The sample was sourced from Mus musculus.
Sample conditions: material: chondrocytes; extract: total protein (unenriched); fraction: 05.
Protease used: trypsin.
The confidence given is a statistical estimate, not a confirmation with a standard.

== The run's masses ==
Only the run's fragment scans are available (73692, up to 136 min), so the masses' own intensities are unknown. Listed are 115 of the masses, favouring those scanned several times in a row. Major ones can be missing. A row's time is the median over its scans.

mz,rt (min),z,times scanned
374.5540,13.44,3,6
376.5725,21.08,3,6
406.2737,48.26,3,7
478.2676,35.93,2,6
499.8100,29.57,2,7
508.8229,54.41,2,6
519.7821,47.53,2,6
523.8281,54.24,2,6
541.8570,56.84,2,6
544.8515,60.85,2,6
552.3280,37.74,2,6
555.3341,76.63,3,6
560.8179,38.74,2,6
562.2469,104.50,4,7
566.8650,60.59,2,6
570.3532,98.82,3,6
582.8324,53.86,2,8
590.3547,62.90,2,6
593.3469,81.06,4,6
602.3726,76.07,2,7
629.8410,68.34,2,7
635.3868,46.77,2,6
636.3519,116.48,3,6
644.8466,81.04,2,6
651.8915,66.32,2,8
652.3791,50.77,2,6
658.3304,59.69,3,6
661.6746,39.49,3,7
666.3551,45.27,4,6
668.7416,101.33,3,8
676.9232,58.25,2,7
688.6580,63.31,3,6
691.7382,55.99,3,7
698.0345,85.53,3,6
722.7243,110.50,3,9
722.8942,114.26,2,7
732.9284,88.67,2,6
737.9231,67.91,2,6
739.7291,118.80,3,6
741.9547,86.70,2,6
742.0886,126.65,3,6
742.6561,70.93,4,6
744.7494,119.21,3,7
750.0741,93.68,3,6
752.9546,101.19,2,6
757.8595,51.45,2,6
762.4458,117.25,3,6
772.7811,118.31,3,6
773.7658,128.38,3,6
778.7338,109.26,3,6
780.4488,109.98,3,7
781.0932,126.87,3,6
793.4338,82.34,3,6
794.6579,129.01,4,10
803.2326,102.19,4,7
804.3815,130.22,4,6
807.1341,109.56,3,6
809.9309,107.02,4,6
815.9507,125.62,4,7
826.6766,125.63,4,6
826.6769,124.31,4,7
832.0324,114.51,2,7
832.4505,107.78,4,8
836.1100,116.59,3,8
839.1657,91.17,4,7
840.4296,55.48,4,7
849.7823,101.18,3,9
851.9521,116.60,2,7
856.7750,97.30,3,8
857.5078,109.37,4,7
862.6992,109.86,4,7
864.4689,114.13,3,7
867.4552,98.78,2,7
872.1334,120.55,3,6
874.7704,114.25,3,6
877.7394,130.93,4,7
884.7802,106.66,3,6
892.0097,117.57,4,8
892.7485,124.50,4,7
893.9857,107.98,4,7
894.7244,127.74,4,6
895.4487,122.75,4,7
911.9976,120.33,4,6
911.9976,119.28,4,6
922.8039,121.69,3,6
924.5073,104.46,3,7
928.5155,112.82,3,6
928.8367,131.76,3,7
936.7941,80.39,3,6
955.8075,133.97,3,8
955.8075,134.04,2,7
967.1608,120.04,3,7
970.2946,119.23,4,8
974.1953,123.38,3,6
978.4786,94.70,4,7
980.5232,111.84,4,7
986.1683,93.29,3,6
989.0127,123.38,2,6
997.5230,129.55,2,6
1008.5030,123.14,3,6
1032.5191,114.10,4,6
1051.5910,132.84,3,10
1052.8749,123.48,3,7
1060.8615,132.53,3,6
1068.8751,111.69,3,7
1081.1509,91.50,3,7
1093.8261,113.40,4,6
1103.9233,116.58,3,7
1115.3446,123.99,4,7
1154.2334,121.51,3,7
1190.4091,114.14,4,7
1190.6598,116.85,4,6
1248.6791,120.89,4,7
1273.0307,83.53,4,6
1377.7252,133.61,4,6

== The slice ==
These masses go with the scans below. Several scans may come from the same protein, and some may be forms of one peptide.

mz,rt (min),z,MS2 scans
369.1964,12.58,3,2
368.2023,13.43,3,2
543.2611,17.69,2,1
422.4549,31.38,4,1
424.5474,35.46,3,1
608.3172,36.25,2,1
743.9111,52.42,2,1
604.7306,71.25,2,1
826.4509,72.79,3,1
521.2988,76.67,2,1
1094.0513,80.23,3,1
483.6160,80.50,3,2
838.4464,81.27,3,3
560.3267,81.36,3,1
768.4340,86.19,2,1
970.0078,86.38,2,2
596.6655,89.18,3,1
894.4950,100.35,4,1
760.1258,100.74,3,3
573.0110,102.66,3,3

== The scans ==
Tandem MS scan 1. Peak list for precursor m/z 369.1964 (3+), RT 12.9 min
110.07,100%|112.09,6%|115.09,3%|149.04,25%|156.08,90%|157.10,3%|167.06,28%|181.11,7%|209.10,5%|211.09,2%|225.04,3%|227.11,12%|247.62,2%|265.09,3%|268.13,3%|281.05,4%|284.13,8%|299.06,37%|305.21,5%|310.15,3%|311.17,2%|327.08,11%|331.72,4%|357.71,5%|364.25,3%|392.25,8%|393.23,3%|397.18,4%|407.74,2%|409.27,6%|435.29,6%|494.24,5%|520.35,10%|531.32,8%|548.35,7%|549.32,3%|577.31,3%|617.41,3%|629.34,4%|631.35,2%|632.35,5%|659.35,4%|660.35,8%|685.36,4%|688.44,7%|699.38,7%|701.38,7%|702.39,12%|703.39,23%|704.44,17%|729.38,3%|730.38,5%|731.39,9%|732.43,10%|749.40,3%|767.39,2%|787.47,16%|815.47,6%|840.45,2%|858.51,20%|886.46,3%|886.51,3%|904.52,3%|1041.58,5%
First choice: [+304.2071]-SRPSM[+15.9949]AH 0.99
Source protein: Aggrecan core protein (Acan, Q61282)
Assignments:
ion	m/z
imm(H)	110.07
y1	156.08
a4	704.44
y2	227.11
b4	732.43
a2	520.35
b2-NH3	531.32
b1	392.25
b2	548.35
imm(R-NH3)	112.09
b5-CH4SO	815.47
y5-CH4SO	494.24
y2-H2O	209.10
intact tag	305.21
b4-H2O^2	357.71
y4-CH4SO	397.18
y3-CH4SO	310.15
b6-CH4SO	886.51
a3	617.41
a1	364.25

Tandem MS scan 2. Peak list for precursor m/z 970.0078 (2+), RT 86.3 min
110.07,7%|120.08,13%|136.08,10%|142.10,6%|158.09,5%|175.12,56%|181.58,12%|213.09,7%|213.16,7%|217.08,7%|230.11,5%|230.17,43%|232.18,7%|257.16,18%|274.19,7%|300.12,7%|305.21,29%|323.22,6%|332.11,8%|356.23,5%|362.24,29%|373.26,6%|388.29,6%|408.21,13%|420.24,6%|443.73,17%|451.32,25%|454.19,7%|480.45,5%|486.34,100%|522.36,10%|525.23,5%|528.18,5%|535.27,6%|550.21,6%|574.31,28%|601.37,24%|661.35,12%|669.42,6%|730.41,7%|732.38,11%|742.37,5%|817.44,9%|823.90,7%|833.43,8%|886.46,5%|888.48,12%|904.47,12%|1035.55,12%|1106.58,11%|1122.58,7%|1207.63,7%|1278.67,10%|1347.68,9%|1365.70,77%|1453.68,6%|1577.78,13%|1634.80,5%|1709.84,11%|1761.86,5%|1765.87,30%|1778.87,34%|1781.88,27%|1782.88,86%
First choice: [+304.2071]-GPDSATAFASEDLVVR 0.99
Source protein: Aggrecan core protein (Acan, Q61282)
Assignments:
ion	m/z
y4	486.34
y13	1365.70
y1	175.12
b1	362.24
intact tag	305.21
b3	574.31
y5	601.37
y2-NH3	257.16
imm(F)	120.08
y15	1577.78
y8	888.48
b7	904.47
b4	661.35
y9	1035.55
y10	1106.58
b5	732.38
y12	1278.67
y7	817.44
y13-H2O	1347.68
SED internal	332.11
b6	833.43
y11	1207.63
b9	1122.58
SE internal	217.08
PDS internal	300.12
LV internal	213.16
y6	730.41
y2	274.19
PD internal	213.09
y3	373.26
b12	1453.68
y3-NH3	356.23
y1-NH3	158.09
b7-H2O	886.46

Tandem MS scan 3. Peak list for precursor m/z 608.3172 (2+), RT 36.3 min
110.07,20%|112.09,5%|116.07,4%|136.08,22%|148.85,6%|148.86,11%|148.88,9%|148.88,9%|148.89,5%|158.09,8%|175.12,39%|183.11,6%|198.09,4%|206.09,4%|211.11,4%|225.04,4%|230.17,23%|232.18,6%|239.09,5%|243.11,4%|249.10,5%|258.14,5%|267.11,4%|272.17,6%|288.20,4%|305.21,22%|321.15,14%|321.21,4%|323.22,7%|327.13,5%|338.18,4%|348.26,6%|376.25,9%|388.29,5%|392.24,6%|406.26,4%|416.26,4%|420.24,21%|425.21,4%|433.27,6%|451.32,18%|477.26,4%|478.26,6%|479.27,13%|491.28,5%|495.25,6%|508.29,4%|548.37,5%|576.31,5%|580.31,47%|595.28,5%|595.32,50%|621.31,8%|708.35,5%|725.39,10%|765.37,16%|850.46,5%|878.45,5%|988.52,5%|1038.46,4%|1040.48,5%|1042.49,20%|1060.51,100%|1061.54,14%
First choice: [+304.2071]-SNDSGIYR 0.99
Source protein: Aggrecan core protein (Acan, Q61282)
Assignments:
ion	m/z
y5	595.32
y1	175.12
imm(Y)	136.08
intact tag	305.21
b5	765.37
y2-NH3	321.15
b3	621.31
y1-NH3	158.09
b1	392.24
imm(R-NH3)	112.09
b6	878.45
b4	708.35
SGI internal	258.14
a6	850.46
y4	508.29
y2	338.18

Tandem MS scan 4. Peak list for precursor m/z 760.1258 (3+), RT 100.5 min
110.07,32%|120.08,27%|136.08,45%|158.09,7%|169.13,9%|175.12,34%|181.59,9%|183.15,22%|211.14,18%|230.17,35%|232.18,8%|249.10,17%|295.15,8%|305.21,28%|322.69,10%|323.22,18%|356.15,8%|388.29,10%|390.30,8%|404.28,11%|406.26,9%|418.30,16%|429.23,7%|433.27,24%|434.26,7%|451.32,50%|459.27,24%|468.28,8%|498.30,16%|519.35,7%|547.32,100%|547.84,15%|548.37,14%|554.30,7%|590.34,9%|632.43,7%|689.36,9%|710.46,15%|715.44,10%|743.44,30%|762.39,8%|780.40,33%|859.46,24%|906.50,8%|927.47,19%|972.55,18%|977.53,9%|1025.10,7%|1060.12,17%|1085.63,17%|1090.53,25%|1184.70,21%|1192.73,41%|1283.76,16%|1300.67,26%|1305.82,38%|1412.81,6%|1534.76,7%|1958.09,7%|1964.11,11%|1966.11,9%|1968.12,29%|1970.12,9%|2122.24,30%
First choice: [+304.2071]-EK[+304.2071]EVVLLVATEGQVR 0.99
Source protein: Aggrecan core protein (Acan, Q61282)
Assignments:
ion	m/z
y1	175.12
intact tag	305.21
y8	859.46
y4	459.27
y11	1184.70
y9	972.55
y10	1085.63
b3^2	498.30
y12	1283.76
b4^2	547.84
b7^2	710.46
y6	689.36
a1	406.26
y1-NH3	158.09
b1	434.26
y13	1412.81
Apparently also in the isolation window: [+304.2071]-QNPVYAPLYFPEELHR [z=3] - b2 547.32, y4 554.30, b4 743.44, y6 780.40, b5 906.50, y7 927.47, b6 977.53, y8 1090.53, y10 1300.67, y12 1534.76

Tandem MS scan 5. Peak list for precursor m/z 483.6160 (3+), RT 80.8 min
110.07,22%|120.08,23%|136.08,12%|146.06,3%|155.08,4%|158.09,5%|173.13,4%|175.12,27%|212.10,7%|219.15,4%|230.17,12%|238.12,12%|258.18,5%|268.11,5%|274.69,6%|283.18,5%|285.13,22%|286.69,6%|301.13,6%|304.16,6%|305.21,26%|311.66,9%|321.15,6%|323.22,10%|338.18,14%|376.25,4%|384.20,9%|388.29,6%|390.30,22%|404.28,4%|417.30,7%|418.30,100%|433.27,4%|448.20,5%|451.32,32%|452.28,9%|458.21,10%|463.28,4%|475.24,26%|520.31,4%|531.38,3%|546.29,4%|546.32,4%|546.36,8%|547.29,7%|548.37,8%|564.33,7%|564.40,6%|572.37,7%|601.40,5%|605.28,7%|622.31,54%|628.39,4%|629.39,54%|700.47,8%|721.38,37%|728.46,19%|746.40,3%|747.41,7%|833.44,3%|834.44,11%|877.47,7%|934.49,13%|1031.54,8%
First choice: [+304.2071]-LPGGVVFHYR 0.99
Source protein: Aggrecan core protein (Acan, Q61282)
Assignments:
ion	m/z
b1	418.30
y4	622.31
b4	629.39
y5	721.38
y1	175.12
y3	475.24
intact tag	305.21
imm(F)	120.08
imm(H)	110.07
a1	390.30
FH internal	285.13
b5	728.46
y2	338.18
y8	934.49
y3^2	238.12
imm(Y)	136.08
y3-NH3	458.21
y4^2	311.66
VFH internal	384.20
y9	1031.54
a5	700.47
PGG internal	212.10
b3	572.37
y7	877.47
y4-NH3	605.28
y2-NH3	321.15
HY internal	301.13
a4	601.40
FHY internal	448.20
y1-NH3	158.09
PG internal	155.08

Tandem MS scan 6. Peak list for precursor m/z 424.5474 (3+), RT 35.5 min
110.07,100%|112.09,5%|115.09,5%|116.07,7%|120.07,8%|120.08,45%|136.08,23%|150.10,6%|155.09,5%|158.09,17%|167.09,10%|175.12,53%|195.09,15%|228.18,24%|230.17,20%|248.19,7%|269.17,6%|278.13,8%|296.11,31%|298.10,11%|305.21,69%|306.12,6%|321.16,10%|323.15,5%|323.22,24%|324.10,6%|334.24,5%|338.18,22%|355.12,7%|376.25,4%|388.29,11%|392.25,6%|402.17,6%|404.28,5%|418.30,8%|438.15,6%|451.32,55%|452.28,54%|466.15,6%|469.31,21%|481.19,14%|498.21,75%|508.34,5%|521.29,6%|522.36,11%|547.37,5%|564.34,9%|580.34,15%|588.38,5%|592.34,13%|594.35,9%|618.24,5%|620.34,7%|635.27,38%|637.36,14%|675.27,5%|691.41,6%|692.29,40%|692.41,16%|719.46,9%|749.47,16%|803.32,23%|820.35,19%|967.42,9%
First choice: [+304.2071]-FQGHC[+57.0215]YR 0.99
Source protein: Aggrecan core protein (Acan, Q61282) (or a close relative)
Assignments:
ion	m/z
imm(H)	110.07
y3	498.21
intact tag	305.21
b1	452.28
y1	175.12
imm(F)	120.08
y5	692.29
y4	635.27
C[+57.0215]Y-CO internal	296.11
y6-NH3	803.32
imm(Y)	136.08
y2	338.18
y6	820.35
y1-NH3	158.09
GH internal	195.09
b2	580.34
y3-NH3	481.19
b3	637.36
HC[+57.0215] internal	298.10
GH-CO internal	167.09
y2-NH3	321.16
GHC[+57.0215] internal	355.12
b3-NH3	620.34
y6-NH3^2	402.17
C[+57.0215]Y internal	324.10
y4-NH3	618.24
imm(R-NH3)	112.09
y5-NH3	675.27
QGH internal	323.15

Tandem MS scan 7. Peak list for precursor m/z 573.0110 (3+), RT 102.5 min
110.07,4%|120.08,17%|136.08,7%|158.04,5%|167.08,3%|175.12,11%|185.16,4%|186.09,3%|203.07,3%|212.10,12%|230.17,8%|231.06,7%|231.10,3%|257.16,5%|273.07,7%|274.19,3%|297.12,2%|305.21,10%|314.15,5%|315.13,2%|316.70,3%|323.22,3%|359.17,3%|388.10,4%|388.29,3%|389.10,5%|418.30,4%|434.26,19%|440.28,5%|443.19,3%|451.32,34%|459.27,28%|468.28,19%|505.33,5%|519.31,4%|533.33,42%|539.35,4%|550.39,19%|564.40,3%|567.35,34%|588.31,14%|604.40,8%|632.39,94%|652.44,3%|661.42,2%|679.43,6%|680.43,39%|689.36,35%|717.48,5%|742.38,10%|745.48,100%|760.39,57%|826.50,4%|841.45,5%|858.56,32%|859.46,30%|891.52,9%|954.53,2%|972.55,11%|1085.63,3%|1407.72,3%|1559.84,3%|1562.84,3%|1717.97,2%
Relative to scan 4, the neutral mass is about 561.34 Da lighter. The peaks in common include that scan's b1, y1, y4, y6, y8, y9 and y10.
First choice: [+304.2071]-EVVLLVATEGQVR 0.99
Source protein: Aggrecan core protein (Acan, Q61282)
Assignments:
ion	m/z
b4	745.48
b3	632.39
y7	760.39
b2	533.33
y6	689.36
b5	858.56
y8	859.46
y4	459.27
b1	434.26
y5	588.31
y1	175.12
y9	972.55
y7-H2O	742.38
intact tag	305.21
a3	604.40
y8-H2O	841.45
a4	717.48
a2	505.33
y2-NH3	257.16
GQ internal	186.09
TE internal	231.10
y10	1085.63
y2	274.19
y9-H2O	954.53
EGQ internal	315.13
EGQ-H2O internal	297.12

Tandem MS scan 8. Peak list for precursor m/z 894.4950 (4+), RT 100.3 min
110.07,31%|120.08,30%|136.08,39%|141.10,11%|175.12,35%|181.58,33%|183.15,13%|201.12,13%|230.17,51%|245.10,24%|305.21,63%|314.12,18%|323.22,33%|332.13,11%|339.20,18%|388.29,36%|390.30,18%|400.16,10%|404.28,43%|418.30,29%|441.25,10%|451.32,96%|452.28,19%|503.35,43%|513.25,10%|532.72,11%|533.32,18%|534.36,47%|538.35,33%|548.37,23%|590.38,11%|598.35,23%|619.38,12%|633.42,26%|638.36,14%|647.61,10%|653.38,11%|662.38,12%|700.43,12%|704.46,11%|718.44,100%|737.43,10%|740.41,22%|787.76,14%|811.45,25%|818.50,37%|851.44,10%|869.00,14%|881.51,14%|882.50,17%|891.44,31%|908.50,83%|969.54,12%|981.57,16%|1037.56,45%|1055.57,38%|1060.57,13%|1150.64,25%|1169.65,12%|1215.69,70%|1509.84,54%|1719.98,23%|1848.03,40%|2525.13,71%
First choice: [+304.2071]-IDENDVSK[+304.2071]PLQIFHDPPLPASDSK[+304.2071] 0.99
Source protein: Mediator of RNA polymerase II transcription subunit 14 (Med14, A2ABV5)
Assignments:
ion	m/z
y1	451.32
y6	908.50
y9	1215.69
intact tag	305.21
b8	1509.84
b11	1848.03
y2	538.35
imm(H)	110.07
b5	891.44
imm(F)	120.08
b1	418.30
y5	811.45
b10	1719.98
y4	740.41
PLQ internal	339.20
a1	390.30
b2	533.32
y3	653.38
FHD internal	400.16
IFHD internal	513.25
Apparently also in the isolation window: [+304.2071]-VVSQYSSLLSPM[+15.9949]SVNAVM[+15.9949]K[+304.2071] [z=3] - b2 503.35, b3 590.38, y2 598.35, b4 718.44, b5 881.51, y5 882.50, y6 981.57, b7 1055.57

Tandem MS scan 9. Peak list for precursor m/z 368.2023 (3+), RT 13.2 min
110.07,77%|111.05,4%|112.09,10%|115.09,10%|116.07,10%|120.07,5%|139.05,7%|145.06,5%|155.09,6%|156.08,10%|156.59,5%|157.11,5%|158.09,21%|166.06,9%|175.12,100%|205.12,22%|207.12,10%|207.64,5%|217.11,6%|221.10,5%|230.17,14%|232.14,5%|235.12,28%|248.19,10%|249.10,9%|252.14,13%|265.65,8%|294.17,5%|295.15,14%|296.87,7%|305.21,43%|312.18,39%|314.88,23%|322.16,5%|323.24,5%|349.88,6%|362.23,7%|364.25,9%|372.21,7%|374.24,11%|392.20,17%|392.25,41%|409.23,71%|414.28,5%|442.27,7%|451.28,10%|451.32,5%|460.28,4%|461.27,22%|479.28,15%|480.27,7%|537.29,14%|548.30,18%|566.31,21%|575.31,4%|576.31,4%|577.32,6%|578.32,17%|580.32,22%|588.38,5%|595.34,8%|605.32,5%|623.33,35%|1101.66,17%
First choice: [+304.2071]-SSSGAPHR 0.99
Source protein: Acyl-CoA-binding domain-containing protein 5 (Acbd5, Q5XG73)
Assignments:
ion	m/z
y1	175.12
imm(H)	110.07
y3	409.23
intact tag	305.21
b1	392.25
y2	312.18
b4	623.33
PH internal	235.12
y3^2	205.12
b2-H2O	461.27
b3	566.31
y1-NH3	158.09
b3-H2O	548.30
y3-NH3	392.20
b2	479.28
y2-NH3	295.15
y5	537.29
PH-CO internal	207.12
a2	451.28
imm(R-NH3)	112.09
a1	364.25
a4	595.34
y4	480.27
b4-H2O	605.32
SG internal	145.06
y2-H2O	294.17
y1-H2O	157.11
y2^2	156.59

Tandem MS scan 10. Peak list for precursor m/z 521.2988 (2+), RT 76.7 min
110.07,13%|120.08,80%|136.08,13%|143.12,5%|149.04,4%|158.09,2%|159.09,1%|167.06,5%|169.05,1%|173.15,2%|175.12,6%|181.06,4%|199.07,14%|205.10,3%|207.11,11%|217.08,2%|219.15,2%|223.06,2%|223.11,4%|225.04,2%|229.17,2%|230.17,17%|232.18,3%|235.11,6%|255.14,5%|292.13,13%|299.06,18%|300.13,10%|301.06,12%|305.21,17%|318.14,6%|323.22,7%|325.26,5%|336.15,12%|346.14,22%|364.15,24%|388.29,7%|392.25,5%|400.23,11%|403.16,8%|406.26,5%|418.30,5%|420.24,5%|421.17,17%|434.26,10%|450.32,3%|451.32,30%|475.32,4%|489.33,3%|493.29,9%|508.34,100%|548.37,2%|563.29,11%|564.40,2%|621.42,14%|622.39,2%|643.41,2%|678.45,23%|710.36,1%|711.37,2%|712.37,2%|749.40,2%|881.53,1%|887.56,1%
First choice: [+42.0106]-SSFGIGK[+304.2071] 0.99
Source protein: Echinoderm microtubule-associated protein-like 2 (Eml2, Q7TNG5)
Assignments:
ion	m/z
y2	508.34
imm(F)	120.08
y1	451.32
b3	364.15
y4	678.45
b3-H2O	346.14
b4	421.17
intact tag	305.21
y3	621.42
b2-H2O	199.07
SFG internal	292.13
a3	336.15
SF-CO internal	207.11
b4-H2O	403.16
SF internal	235.11
FG internal	205.10
b2	217.08

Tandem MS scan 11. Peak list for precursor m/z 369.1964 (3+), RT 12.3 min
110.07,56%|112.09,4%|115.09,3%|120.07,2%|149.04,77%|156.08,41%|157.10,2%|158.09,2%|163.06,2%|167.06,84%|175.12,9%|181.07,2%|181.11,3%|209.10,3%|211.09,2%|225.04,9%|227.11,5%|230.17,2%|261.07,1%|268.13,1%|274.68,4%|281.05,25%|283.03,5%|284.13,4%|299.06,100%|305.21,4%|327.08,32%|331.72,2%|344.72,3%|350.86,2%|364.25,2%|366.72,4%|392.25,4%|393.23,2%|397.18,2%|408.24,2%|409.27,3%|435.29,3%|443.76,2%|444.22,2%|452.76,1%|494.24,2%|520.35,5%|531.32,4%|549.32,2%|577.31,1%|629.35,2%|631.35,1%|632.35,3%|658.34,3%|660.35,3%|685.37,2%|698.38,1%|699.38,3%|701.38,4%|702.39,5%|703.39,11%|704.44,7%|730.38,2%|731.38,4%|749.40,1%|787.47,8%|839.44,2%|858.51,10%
Same precursor as scan 1. Recurring here: scan 1's b1, y1 and y2.
First choice: [+304.2071]-SRPSM[+15.9949]AH 0.98
Source protein: Aggrecan core protein (Acan, Q61282)
Assignments:
ion	m/z
imm(H)	110.07
y1	156.08
y2	227.11
a2	520.35
intact tag	305.21
b2-NH3	531.32
imm(R-NH3)	112.09
b1	392.25
b4^2	366.72
b2^2	274.68
y2-H2O	209.10
y5-CH4SO	494.24
y4-CH4SO	397.18
a1	364.25

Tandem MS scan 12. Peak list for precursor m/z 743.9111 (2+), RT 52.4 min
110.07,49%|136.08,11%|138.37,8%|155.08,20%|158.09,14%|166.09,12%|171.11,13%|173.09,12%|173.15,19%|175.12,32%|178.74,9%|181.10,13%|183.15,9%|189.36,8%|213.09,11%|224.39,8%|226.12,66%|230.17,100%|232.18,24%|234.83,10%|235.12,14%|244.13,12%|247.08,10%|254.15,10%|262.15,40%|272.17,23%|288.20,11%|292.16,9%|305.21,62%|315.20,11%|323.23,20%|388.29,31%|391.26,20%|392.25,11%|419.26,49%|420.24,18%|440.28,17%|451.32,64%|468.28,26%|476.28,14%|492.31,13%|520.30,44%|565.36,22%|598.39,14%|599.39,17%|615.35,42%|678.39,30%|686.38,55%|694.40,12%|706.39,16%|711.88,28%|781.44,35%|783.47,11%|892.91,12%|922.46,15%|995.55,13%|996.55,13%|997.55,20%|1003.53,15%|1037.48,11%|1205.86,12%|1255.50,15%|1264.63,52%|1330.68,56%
First choice: [+304.2071]-NTWSENK[+304.2071] 0.99
Source protein: Papillary Renal Cell carcinoma (Translocation-associated) (Prcc, Q9EQC8)
Assignments:
ion	m/z
y1	451.32
intact tag	305.21
b1	419.26
b2	520.30
y4	781.44
a3	678.39
y2	565.36
a1	391.26
b3	706.39
b5	922.46
a2	492.31
y3	694.40

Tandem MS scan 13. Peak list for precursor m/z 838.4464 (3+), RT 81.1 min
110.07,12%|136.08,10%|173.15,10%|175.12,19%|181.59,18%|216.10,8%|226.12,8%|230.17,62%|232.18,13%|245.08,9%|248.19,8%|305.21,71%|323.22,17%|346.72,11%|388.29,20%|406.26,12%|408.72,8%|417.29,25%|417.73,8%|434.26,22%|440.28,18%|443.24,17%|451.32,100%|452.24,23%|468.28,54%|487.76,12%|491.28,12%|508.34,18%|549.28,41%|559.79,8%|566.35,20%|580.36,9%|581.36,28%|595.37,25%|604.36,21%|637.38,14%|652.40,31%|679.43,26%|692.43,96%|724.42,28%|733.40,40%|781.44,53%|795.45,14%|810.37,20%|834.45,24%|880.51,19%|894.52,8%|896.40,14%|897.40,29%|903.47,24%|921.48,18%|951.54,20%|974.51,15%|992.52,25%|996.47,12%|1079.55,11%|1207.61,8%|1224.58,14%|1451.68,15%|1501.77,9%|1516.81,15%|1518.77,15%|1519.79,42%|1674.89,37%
First choice: [+304.2071]-EGLETSASGAEDLSGLPSGK[+304.2071] 0.99
Source protein: Aggrecan core protein (Acan, Q61282)
Assignments:
ion	m/z
y1	451.32
y4	692.43
intact tag	305.21
b4	733.40
b7	992.52
y3	595.37
b6-H2O	903.47
b5	834.45
b1	434.26
b3	604.36
b6	921.48
y2	508.34
b7-H2O	974.51
b12	1451.68
a1	406.26
b2	491.28
b8	1079.55
y4^2	346.72
b10	1207.61
ASG internal	216.10
Apparently also in the isolation window: [+304.2071]-YLAEVASGEK[+304.2071] [z=2] - y2 580.36, b2 581.36, y3 637.38, b3 652.40, y4 724.42, b4 781.44, y5 795.45, b5 880.51, y6 894.52, b6 951.54

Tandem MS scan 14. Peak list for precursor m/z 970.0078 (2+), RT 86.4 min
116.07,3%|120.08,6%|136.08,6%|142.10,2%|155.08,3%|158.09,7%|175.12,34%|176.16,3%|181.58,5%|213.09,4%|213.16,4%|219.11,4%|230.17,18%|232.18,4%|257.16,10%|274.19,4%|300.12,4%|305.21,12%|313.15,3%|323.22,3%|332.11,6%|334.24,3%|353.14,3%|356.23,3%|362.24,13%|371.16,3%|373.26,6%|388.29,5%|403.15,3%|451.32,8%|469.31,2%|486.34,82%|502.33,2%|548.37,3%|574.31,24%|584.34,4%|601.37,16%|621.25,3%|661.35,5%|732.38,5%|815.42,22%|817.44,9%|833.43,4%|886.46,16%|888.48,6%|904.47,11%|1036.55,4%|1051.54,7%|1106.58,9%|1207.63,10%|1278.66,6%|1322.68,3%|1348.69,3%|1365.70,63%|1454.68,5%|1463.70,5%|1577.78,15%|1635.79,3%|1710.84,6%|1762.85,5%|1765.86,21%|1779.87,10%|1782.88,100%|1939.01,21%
The same precursor as scan 2 and at about the same time. The peaks in common include that scan's y5, y7, y8, y10, y11, y12, y13 and y15.
First choice: [+304.2071]-GPDSATAFASEDLVVR 0.99
Source protein: Aggrecan core protein (Acan, Q61282)
Assignments:
ion	m/z
y4	486.34
y13	1365.70
y1	175.12
b3	574.31
b6-H2O	815.42
parent	1939.01
b7-H2O	886.46
y5	601.37
y15	1577.78
b1	362.24
intact tag	305.21
b7	904.47
y2-NH3	257.16
y11	1207.63
y7	817.44
y10	1106.58
b8	1051.54
y1-NH3	158.09
imm(F)	120.08
y12	1278.66
SED internal	332.11
y8	888.48
y3	373.26
b5	732.38
y14-NH3	1463.70
b4	661.35
PD internal	213.09
LV internal	213.16
y5-NH3	584.34
y2	274.19
PDS internal	300.12
b6	833.43
AF internal	219.11
PDSA internal	371.16
ASED internal	403.15
a1	334.24
y3-NH3	356.23
y4-NH3	469.31

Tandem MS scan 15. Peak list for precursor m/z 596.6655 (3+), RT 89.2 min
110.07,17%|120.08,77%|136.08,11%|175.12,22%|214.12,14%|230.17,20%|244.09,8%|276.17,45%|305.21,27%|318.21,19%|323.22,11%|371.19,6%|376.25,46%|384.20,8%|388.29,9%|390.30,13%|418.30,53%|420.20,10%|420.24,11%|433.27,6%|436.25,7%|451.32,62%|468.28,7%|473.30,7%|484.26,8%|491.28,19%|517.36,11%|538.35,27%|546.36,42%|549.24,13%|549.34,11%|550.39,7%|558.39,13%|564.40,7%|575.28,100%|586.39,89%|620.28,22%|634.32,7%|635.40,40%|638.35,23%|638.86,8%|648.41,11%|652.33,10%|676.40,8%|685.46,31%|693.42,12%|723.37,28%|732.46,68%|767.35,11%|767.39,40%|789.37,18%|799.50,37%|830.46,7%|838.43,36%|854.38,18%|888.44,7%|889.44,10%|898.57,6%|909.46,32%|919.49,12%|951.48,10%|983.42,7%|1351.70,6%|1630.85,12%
First choice: [+304.2071]-DAFEAAFPPSK[+304.2071] 0.99
Source protein: E3 ubiquitin-protein ligase listerin (Ltn1, Q6A009)
Assignments:
ion	m/z
imm(F)	120.08
y4	732.46
y1	451.32
b4	767.39
y3	635.40
b5	838.43
b6	909.46
intact tag	305.21
y2	538.35
b3	638.35
b2	491.28
y3^2	318.21
b1	420.24
Apparently also in the isolation window: [+304.2071]-APIVNVVVDPSDTR [z=3] - y1 175.12, y2 276.17, b2 473.30, y5 575.28, b3 586.39, b4 685.46, y7 789.37, b5 799.50, y8 888.44, b6 898.57

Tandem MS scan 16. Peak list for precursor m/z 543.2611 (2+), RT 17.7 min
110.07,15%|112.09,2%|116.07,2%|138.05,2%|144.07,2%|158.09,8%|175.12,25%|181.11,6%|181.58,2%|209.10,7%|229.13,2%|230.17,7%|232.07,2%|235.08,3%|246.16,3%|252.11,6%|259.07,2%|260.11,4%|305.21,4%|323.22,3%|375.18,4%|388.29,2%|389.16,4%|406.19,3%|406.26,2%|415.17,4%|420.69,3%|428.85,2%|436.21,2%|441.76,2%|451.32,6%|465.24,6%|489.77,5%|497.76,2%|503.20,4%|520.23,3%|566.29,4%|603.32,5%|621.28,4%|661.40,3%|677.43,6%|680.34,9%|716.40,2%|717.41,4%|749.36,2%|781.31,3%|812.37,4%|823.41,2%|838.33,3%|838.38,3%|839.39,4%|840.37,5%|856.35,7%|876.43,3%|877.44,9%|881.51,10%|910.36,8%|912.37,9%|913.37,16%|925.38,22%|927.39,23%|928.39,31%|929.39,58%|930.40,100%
First choice: [+304.2071]-C[+57.0215]TGGC[+57.0215]AR 0.99
Source protein: Transmembrane 4 L6 family member 4 (Tm4sf4, Q91XD3)
Assignments:
ion	m/z
y1	175.12
b4	680.34
y1-NH3	158.09
b1	465.24
b5	840.37
y5-NH3	503.20
intact tag	305.21
y3-NH3	389.16
b2	566.29
y6	621.28
a5	812.37
y2	246.16
y3	406.19
y5	520.23
imm(R-NH3)	112.09
y2-NH3	229.13

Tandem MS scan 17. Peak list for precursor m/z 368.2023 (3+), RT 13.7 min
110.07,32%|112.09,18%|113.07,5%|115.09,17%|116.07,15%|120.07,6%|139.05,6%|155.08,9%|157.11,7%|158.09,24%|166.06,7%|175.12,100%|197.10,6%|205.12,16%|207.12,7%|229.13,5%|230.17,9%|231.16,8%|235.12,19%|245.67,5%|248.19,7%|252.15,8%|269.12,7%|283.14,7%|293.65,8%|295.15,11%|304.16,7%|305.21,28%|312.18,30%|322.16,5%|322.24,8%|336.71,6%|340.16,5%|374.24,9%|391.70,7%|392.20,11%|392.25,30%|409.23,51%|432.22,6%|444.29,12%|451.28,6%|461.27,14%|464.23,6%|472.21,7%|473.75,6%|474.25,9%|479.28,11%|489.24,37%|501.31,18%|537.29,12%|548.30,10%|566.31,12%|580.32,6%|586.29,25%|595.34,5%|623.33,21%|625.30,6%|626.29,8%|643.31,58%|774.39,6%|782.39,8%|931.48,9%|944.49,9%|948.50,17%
The same precursor as scan 9. Shared peaks include scan 9's b2, b3, b4, y1, y2, y3, y3^2 and y5.
First choice: [+304.2071]-SSSGAPHR 0.99
Source protein: Acyl-CoA-binding domain-containing protein 5 (Acbd5, Q5XG73)
Assignments:
ion	m/z
y1	175.12
y3	409.23
imm(H)	110.07
y2	312.18
b1	392.25
intact tag	305.21
y1-NH3	158.09
b4	623.33
PH internal	235.12
imm(R-NH3)	112.09
y3^2	205.12
b2-H2O	461.27
b3	566.31
y5	537.29
y3-NH3	392.20
b2	479.28
y2-NH3	295.15
b3-H2O	548.30
PH-CO internal	207.12
y1-H2O	157.11
a2	451.28
a4	595.34

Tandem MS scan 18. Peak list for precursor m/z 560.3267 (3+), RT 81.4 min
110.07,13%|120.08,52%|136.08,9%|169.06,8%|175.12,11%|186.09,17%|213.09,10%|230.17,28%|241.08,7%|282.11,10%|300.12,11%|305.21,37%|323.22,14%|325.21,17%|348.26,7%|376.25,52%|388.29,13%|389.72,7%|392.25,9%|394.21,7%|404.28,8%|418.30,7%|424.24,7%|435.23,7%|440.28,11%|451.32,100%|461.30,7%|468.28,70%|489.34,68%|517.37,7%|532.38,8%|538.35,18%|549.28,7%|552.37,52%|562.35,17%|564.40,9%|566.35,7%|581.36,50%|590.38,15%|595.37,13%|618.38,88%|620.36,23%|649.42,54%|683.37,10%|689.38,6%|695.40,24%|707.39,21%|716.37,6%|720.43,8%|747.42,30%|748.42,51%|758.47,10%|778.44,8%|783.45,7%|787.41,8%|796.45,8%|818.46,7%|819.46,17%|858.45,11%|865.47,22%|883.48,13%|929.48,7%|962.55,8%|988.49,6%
First choice: [+304.2071]-YINTSFPTK[+304.2071] 0.99
Source protein: Deoxyribonuclease TATDN1 (Tatdn1, Q6P8M1)
Assignments:
ion	m/z
y1	451.32
b1	468.28
y3	649.42
imm(F)	120.08
y2	552.37
b2	581.36
intact tag	305.21
b3	695.40
b5-H2O	865.47
y3^2	325.21
b5	883.48
a1	440.28
imm(Y)	136.08
b4	796.45
b4-H2O	778.44

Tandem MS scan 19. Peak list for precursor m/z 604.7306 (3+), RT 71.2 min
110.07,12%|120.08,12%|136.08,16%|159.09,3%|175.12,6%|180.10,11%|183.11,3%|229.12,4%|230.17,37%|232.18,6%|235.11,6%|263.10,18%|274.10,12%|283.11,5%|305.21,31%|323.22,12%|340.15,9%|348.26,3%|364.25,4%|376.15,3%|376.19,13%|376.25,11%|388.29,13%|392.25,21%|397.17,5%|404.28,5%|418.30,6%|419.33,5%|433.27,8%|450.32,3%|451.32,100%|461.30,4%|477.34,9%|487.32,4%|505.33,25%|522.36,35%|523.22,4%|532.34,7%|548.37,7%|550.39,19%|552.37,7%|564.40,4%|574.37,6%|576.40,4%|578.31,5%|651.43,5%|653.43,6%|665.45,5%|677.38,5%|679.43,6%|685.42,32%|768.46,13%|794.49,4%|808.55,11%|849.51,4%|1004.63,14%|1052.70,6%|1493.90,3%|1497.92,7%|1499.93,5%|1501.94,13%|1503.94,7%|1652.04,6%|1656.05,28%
First choice: [+304.2071]-AK[+304.2071]PLEITK[+304.2071] 0.99
Source protein: E3 ubiquitin-protein ligase listerin (Ltn1, Q6A009)
Assignments:
ion	m/z
y1	451.32
intact tag	305.21
y6	1004.63
b2	808.55
b1	376.25
y2	552.37
b5^2	574.37
y3	665.45
y4	794.49
a1	348.26

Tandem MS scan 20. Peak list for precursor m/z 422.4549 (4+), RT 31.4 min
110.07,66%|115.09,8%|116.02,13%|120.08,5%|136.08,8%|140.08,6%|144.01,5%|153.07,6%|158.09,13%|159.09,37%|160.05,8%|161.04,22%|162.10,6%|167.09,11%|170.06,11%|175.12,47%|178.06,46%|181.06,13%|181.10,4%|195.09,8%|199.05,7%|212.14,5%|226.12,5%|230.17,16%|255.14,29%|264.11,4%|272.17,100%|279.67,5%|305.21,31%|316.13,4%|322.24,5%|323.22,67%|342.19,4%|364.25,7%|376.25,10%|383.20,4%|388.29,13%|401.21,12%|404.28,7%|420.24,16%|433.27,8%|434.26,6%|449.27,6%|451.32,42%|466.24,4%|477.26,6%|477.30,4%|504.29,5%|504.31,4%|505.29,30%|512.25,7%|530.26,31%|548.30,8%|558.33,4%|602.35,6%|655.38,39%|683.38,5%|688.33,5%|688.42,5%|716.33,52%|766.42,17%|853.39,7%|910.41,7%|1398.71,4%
First choice: [+304.2071]-C[+57.0215]QPSGHWEEPR 0.99
Source protein: Aggrecan core protein (Acan, Q61282)
Assignments:
ion	m/z
y2	272.17
imm(H)	110.07
y5	716.33
y1	175.12
imm(W)	159.09
intact tag	305.21
y4	530.26
y2-NH3	255.14
y1-NH3	158.09
y3	401.21
GH-CO internal	167.09
GH internal	195.09
y4-H2O	512.25
y6	853.39
y7	910.41
QP internal	226.12
y3-H2O	383.20
WE internal	316.13

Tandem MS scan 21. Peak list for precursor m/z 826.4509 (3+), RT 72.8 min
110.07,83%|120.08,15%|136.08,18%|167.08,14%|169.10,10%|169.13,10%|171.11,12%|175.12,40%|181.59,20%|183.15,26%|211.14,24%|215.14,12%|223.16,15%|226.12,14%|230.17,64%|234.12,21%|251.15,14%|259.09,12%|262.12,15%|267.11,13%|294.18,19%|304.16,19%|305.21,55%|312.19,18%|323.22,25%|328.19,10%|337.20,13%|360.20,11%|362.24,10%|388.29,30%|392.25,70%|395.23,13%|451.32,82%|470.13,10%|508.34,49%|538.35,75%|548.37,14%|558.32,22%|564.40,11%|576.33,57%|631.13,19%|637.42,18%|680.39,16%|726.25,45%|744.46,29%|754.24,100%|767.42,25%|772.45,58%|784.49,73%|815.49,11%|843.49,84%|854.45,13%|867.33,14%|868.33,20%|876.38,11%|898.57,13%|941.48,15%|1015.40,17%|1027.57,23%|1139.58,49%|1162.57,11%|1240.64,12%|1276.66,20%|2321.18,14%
First choice: [+304.2071]-SPSPVAPSPLTPTSSSGDGK[+304.2071] 0.99
Source protein: RAB6-interacting golgin (Gorab, Q8BRM2)
Assignments:
ion	m/z
b6	843.49
y1	451.32
b1	392.25
b5	772.45
b3	576.33
intact tag	305.21
y2	508.34
y9	1139.58
a5	744.46
y5	767.42
b8	1027.57
b3-H2O	558.32
y3^2	312.19
y4	680.39
y7	941.48
y6	854.45
PSPL internal	395.23
y10	1240.64
a6	815.49

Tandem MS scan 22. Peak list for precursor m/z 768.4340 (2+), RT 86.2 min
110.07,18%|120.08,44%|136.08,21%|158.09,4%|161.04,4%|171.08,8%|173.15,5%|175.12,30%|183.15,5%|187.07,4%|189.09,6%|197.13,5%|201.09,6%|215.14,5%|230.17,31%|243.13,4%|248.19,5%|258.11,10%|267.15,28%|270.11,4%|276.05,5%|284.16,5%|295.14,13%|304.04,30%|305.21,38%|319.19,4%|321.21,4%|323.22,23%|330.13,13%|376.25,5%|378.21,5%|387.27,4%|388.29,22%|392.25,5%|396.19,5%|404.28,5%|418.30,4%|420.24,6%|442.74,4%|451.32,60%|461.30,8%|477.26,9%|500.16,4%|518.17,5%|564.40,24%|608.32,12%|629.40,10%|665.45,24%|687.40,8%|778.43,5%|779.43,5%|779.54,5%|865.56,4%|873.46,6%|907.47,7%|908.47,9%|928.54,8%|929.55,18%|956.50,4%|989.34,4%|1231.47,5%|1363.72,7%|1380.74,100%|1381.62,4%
First choice: [+304.2071]-STDVAELEVLR 0.90
Source protein: Protein timeless homolog (Timeless, Q9R1X4)
Assignments:
ion	m/z
intact tag	305.21
y1	175.12
b3	608.32
y5	629.40
y8	928.54
b6	907.47
b1	392.25
b5	778.43
y3	387.27
y1-NH3	158.09
Apparently also in the isolation window: [+304.2071]-DGPLGETVLEC[+57.0215]YNC[+57.0215]GC[+57.0215]R [z=3] - b2 477.26, b4 687.40, b6 873.46, y7 989.34, y9 1231.47

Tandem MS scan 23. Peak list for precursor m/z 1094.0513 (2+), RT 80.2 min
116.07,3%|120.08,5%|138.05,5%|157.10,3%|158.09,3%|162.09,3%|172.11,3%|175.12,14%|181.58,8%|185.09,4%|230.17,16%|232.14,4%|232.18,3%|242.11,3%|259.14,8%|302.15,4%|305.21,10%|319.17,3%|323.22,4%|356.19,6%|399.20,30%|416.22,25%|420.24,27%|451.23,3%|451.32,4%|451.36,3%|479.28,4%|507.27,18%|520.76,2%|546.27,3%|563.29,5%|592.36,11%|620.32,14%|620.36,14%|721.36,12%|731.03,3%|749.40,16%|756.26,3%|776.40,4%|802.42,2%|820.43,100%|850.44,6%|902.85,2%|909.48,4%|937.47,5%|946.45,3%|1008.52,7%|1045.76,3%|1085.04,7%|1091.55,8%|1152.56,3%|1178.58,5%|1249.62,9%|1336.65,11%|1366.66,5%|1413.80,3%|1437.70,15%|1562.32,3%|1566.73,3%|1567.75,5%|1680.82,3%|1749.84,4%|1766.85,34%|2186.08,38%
First choice: [+304.2071]-DSLETSASGVDVTGFPSGR as its M+1 isotope 0.99
Source protein: Aggrecan core protein (Acan, Q61282)
Assignments:
ion	m/z
y8	820.43
parent	2186.08
y18	1766.85
y4-NH3	399.20
b1	420.24
y4	416.22
b2	507.27
b4	749.40
y15	1437.70
y1	175.12
b3	620.36
y6	620.32
y7	721.36
y14	1336.65
a3	592.36
intact tag	305.21
y13	1249.62
y11	1091.55
b7	1008.52
b5	850.44
y16 iso1	1567.75
imm(F)	120.08
y12	1178.58
b11	1366.66
b6	937.47
y5	563.29
PS internal	185.09
a6	909.48
y2	232.14
a2	479.28
y3-NH3	302.15
y3	319.17
y16	1566.73
y5-NH3	546.27
PSG internal	242.11
y1-NH3	158.09
b9	1152.56
GV internal	157.10
y8-H2O	802.42

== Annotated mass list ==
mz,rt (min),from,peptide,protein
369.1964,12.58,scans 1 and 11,[+304.2071]-SRPSM[+15.9949]AH,Acan
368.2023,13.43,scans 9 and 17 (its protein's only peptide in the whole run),[+304.2071]-SSSGAPHR,Acbd5 (rests on one peptide)
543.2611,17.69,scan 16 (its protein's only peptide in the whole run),[+304.2071]-C[+57.0215]TGGC[+57.0215]AR,Tm4sf4 (rests on one peptide)
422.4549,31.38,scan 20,[+304.2071]-C[+57.0215]QPSGHWEEPR,Acan
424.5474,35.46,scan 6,[+304.2071]-FQGHC[+57.0215]YR,Acan (or a close relative)
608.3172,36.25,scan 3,[+304.2071]-SNDSGIYR,Acan
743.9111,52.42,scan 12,[+304.2071]-NTWSENK[+304.2071],Prcc
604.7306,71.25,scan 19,[+304.2071]-AK[+304.2071]PLEITK[+304.2071],Ltn1
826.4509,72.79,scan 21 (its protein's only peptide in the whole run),[+304.2071]-SPSPVAPSPLTPTSSSGDGK[+304.2071],Gorab (rests on one peptide)
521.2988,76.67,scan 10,[+42.0106]-SSFGIGK[+304.2071],Eml2
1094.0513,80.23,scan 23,[+304.2071]-DSLETSASGVDVTGFPSGR as its M+1 isotope,Acan
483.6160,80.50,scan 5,[+304.2071]-LPGGVVFHYR,Acan
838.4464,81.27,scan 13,[+304.2071]-EGLETSASGAEDLSGLPSGK[+304.2071],Acan
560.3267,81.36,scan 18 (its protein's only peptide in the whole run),[+304.2071]-YINTSFPTK[+304.2071],Tatdn1 (rests on one peptide)
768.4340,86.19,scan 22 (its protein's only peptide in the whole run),[+304.2071]-STDVAELEVLR,Timeless (rests on one peptide)
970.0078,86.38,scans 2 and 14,[+304.2071]-GPDSATAFASEDLVVR,Acan
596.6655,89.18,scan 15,[+304.2071]-DAFEAAFPPSK[+304.2071],Ltn1
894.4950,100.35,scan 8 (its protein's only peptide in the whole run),[+304.2071]-IDENDVSK[+304.2071]PLQIFHDPPLPASDSK[+304.2071],Med14 (rests on one peptide)
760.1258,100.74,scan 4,[+304.2071]-EK[+304.2071]EVVLLVATEGQVR,Acan
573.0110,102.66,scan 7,[+304.2071]-EVVLLVATEGQVR,Acan

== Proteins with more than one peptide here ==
- Scans 1, 2, 3, 4, 5, 6, 7, 11, 13, 14, 20 and 23: 10 peptides of Aggrecan core protein (Acan, Q61282). These scans cover residues 81-95, 125-132, 452-467, 483-492, 1153-1171, 1193-1212, 1929-1935, 2092-2102 and 2126-2132 of its 2132 residues. 1 of the peptides could also come from a close relative.
- Scans 15 and 19: 2 peptides of E3 ubiquitin-protein ligase listerin (Ltn1, Q6A009). These scans cover residues 168-178 and 644-651 of its 1767 residues.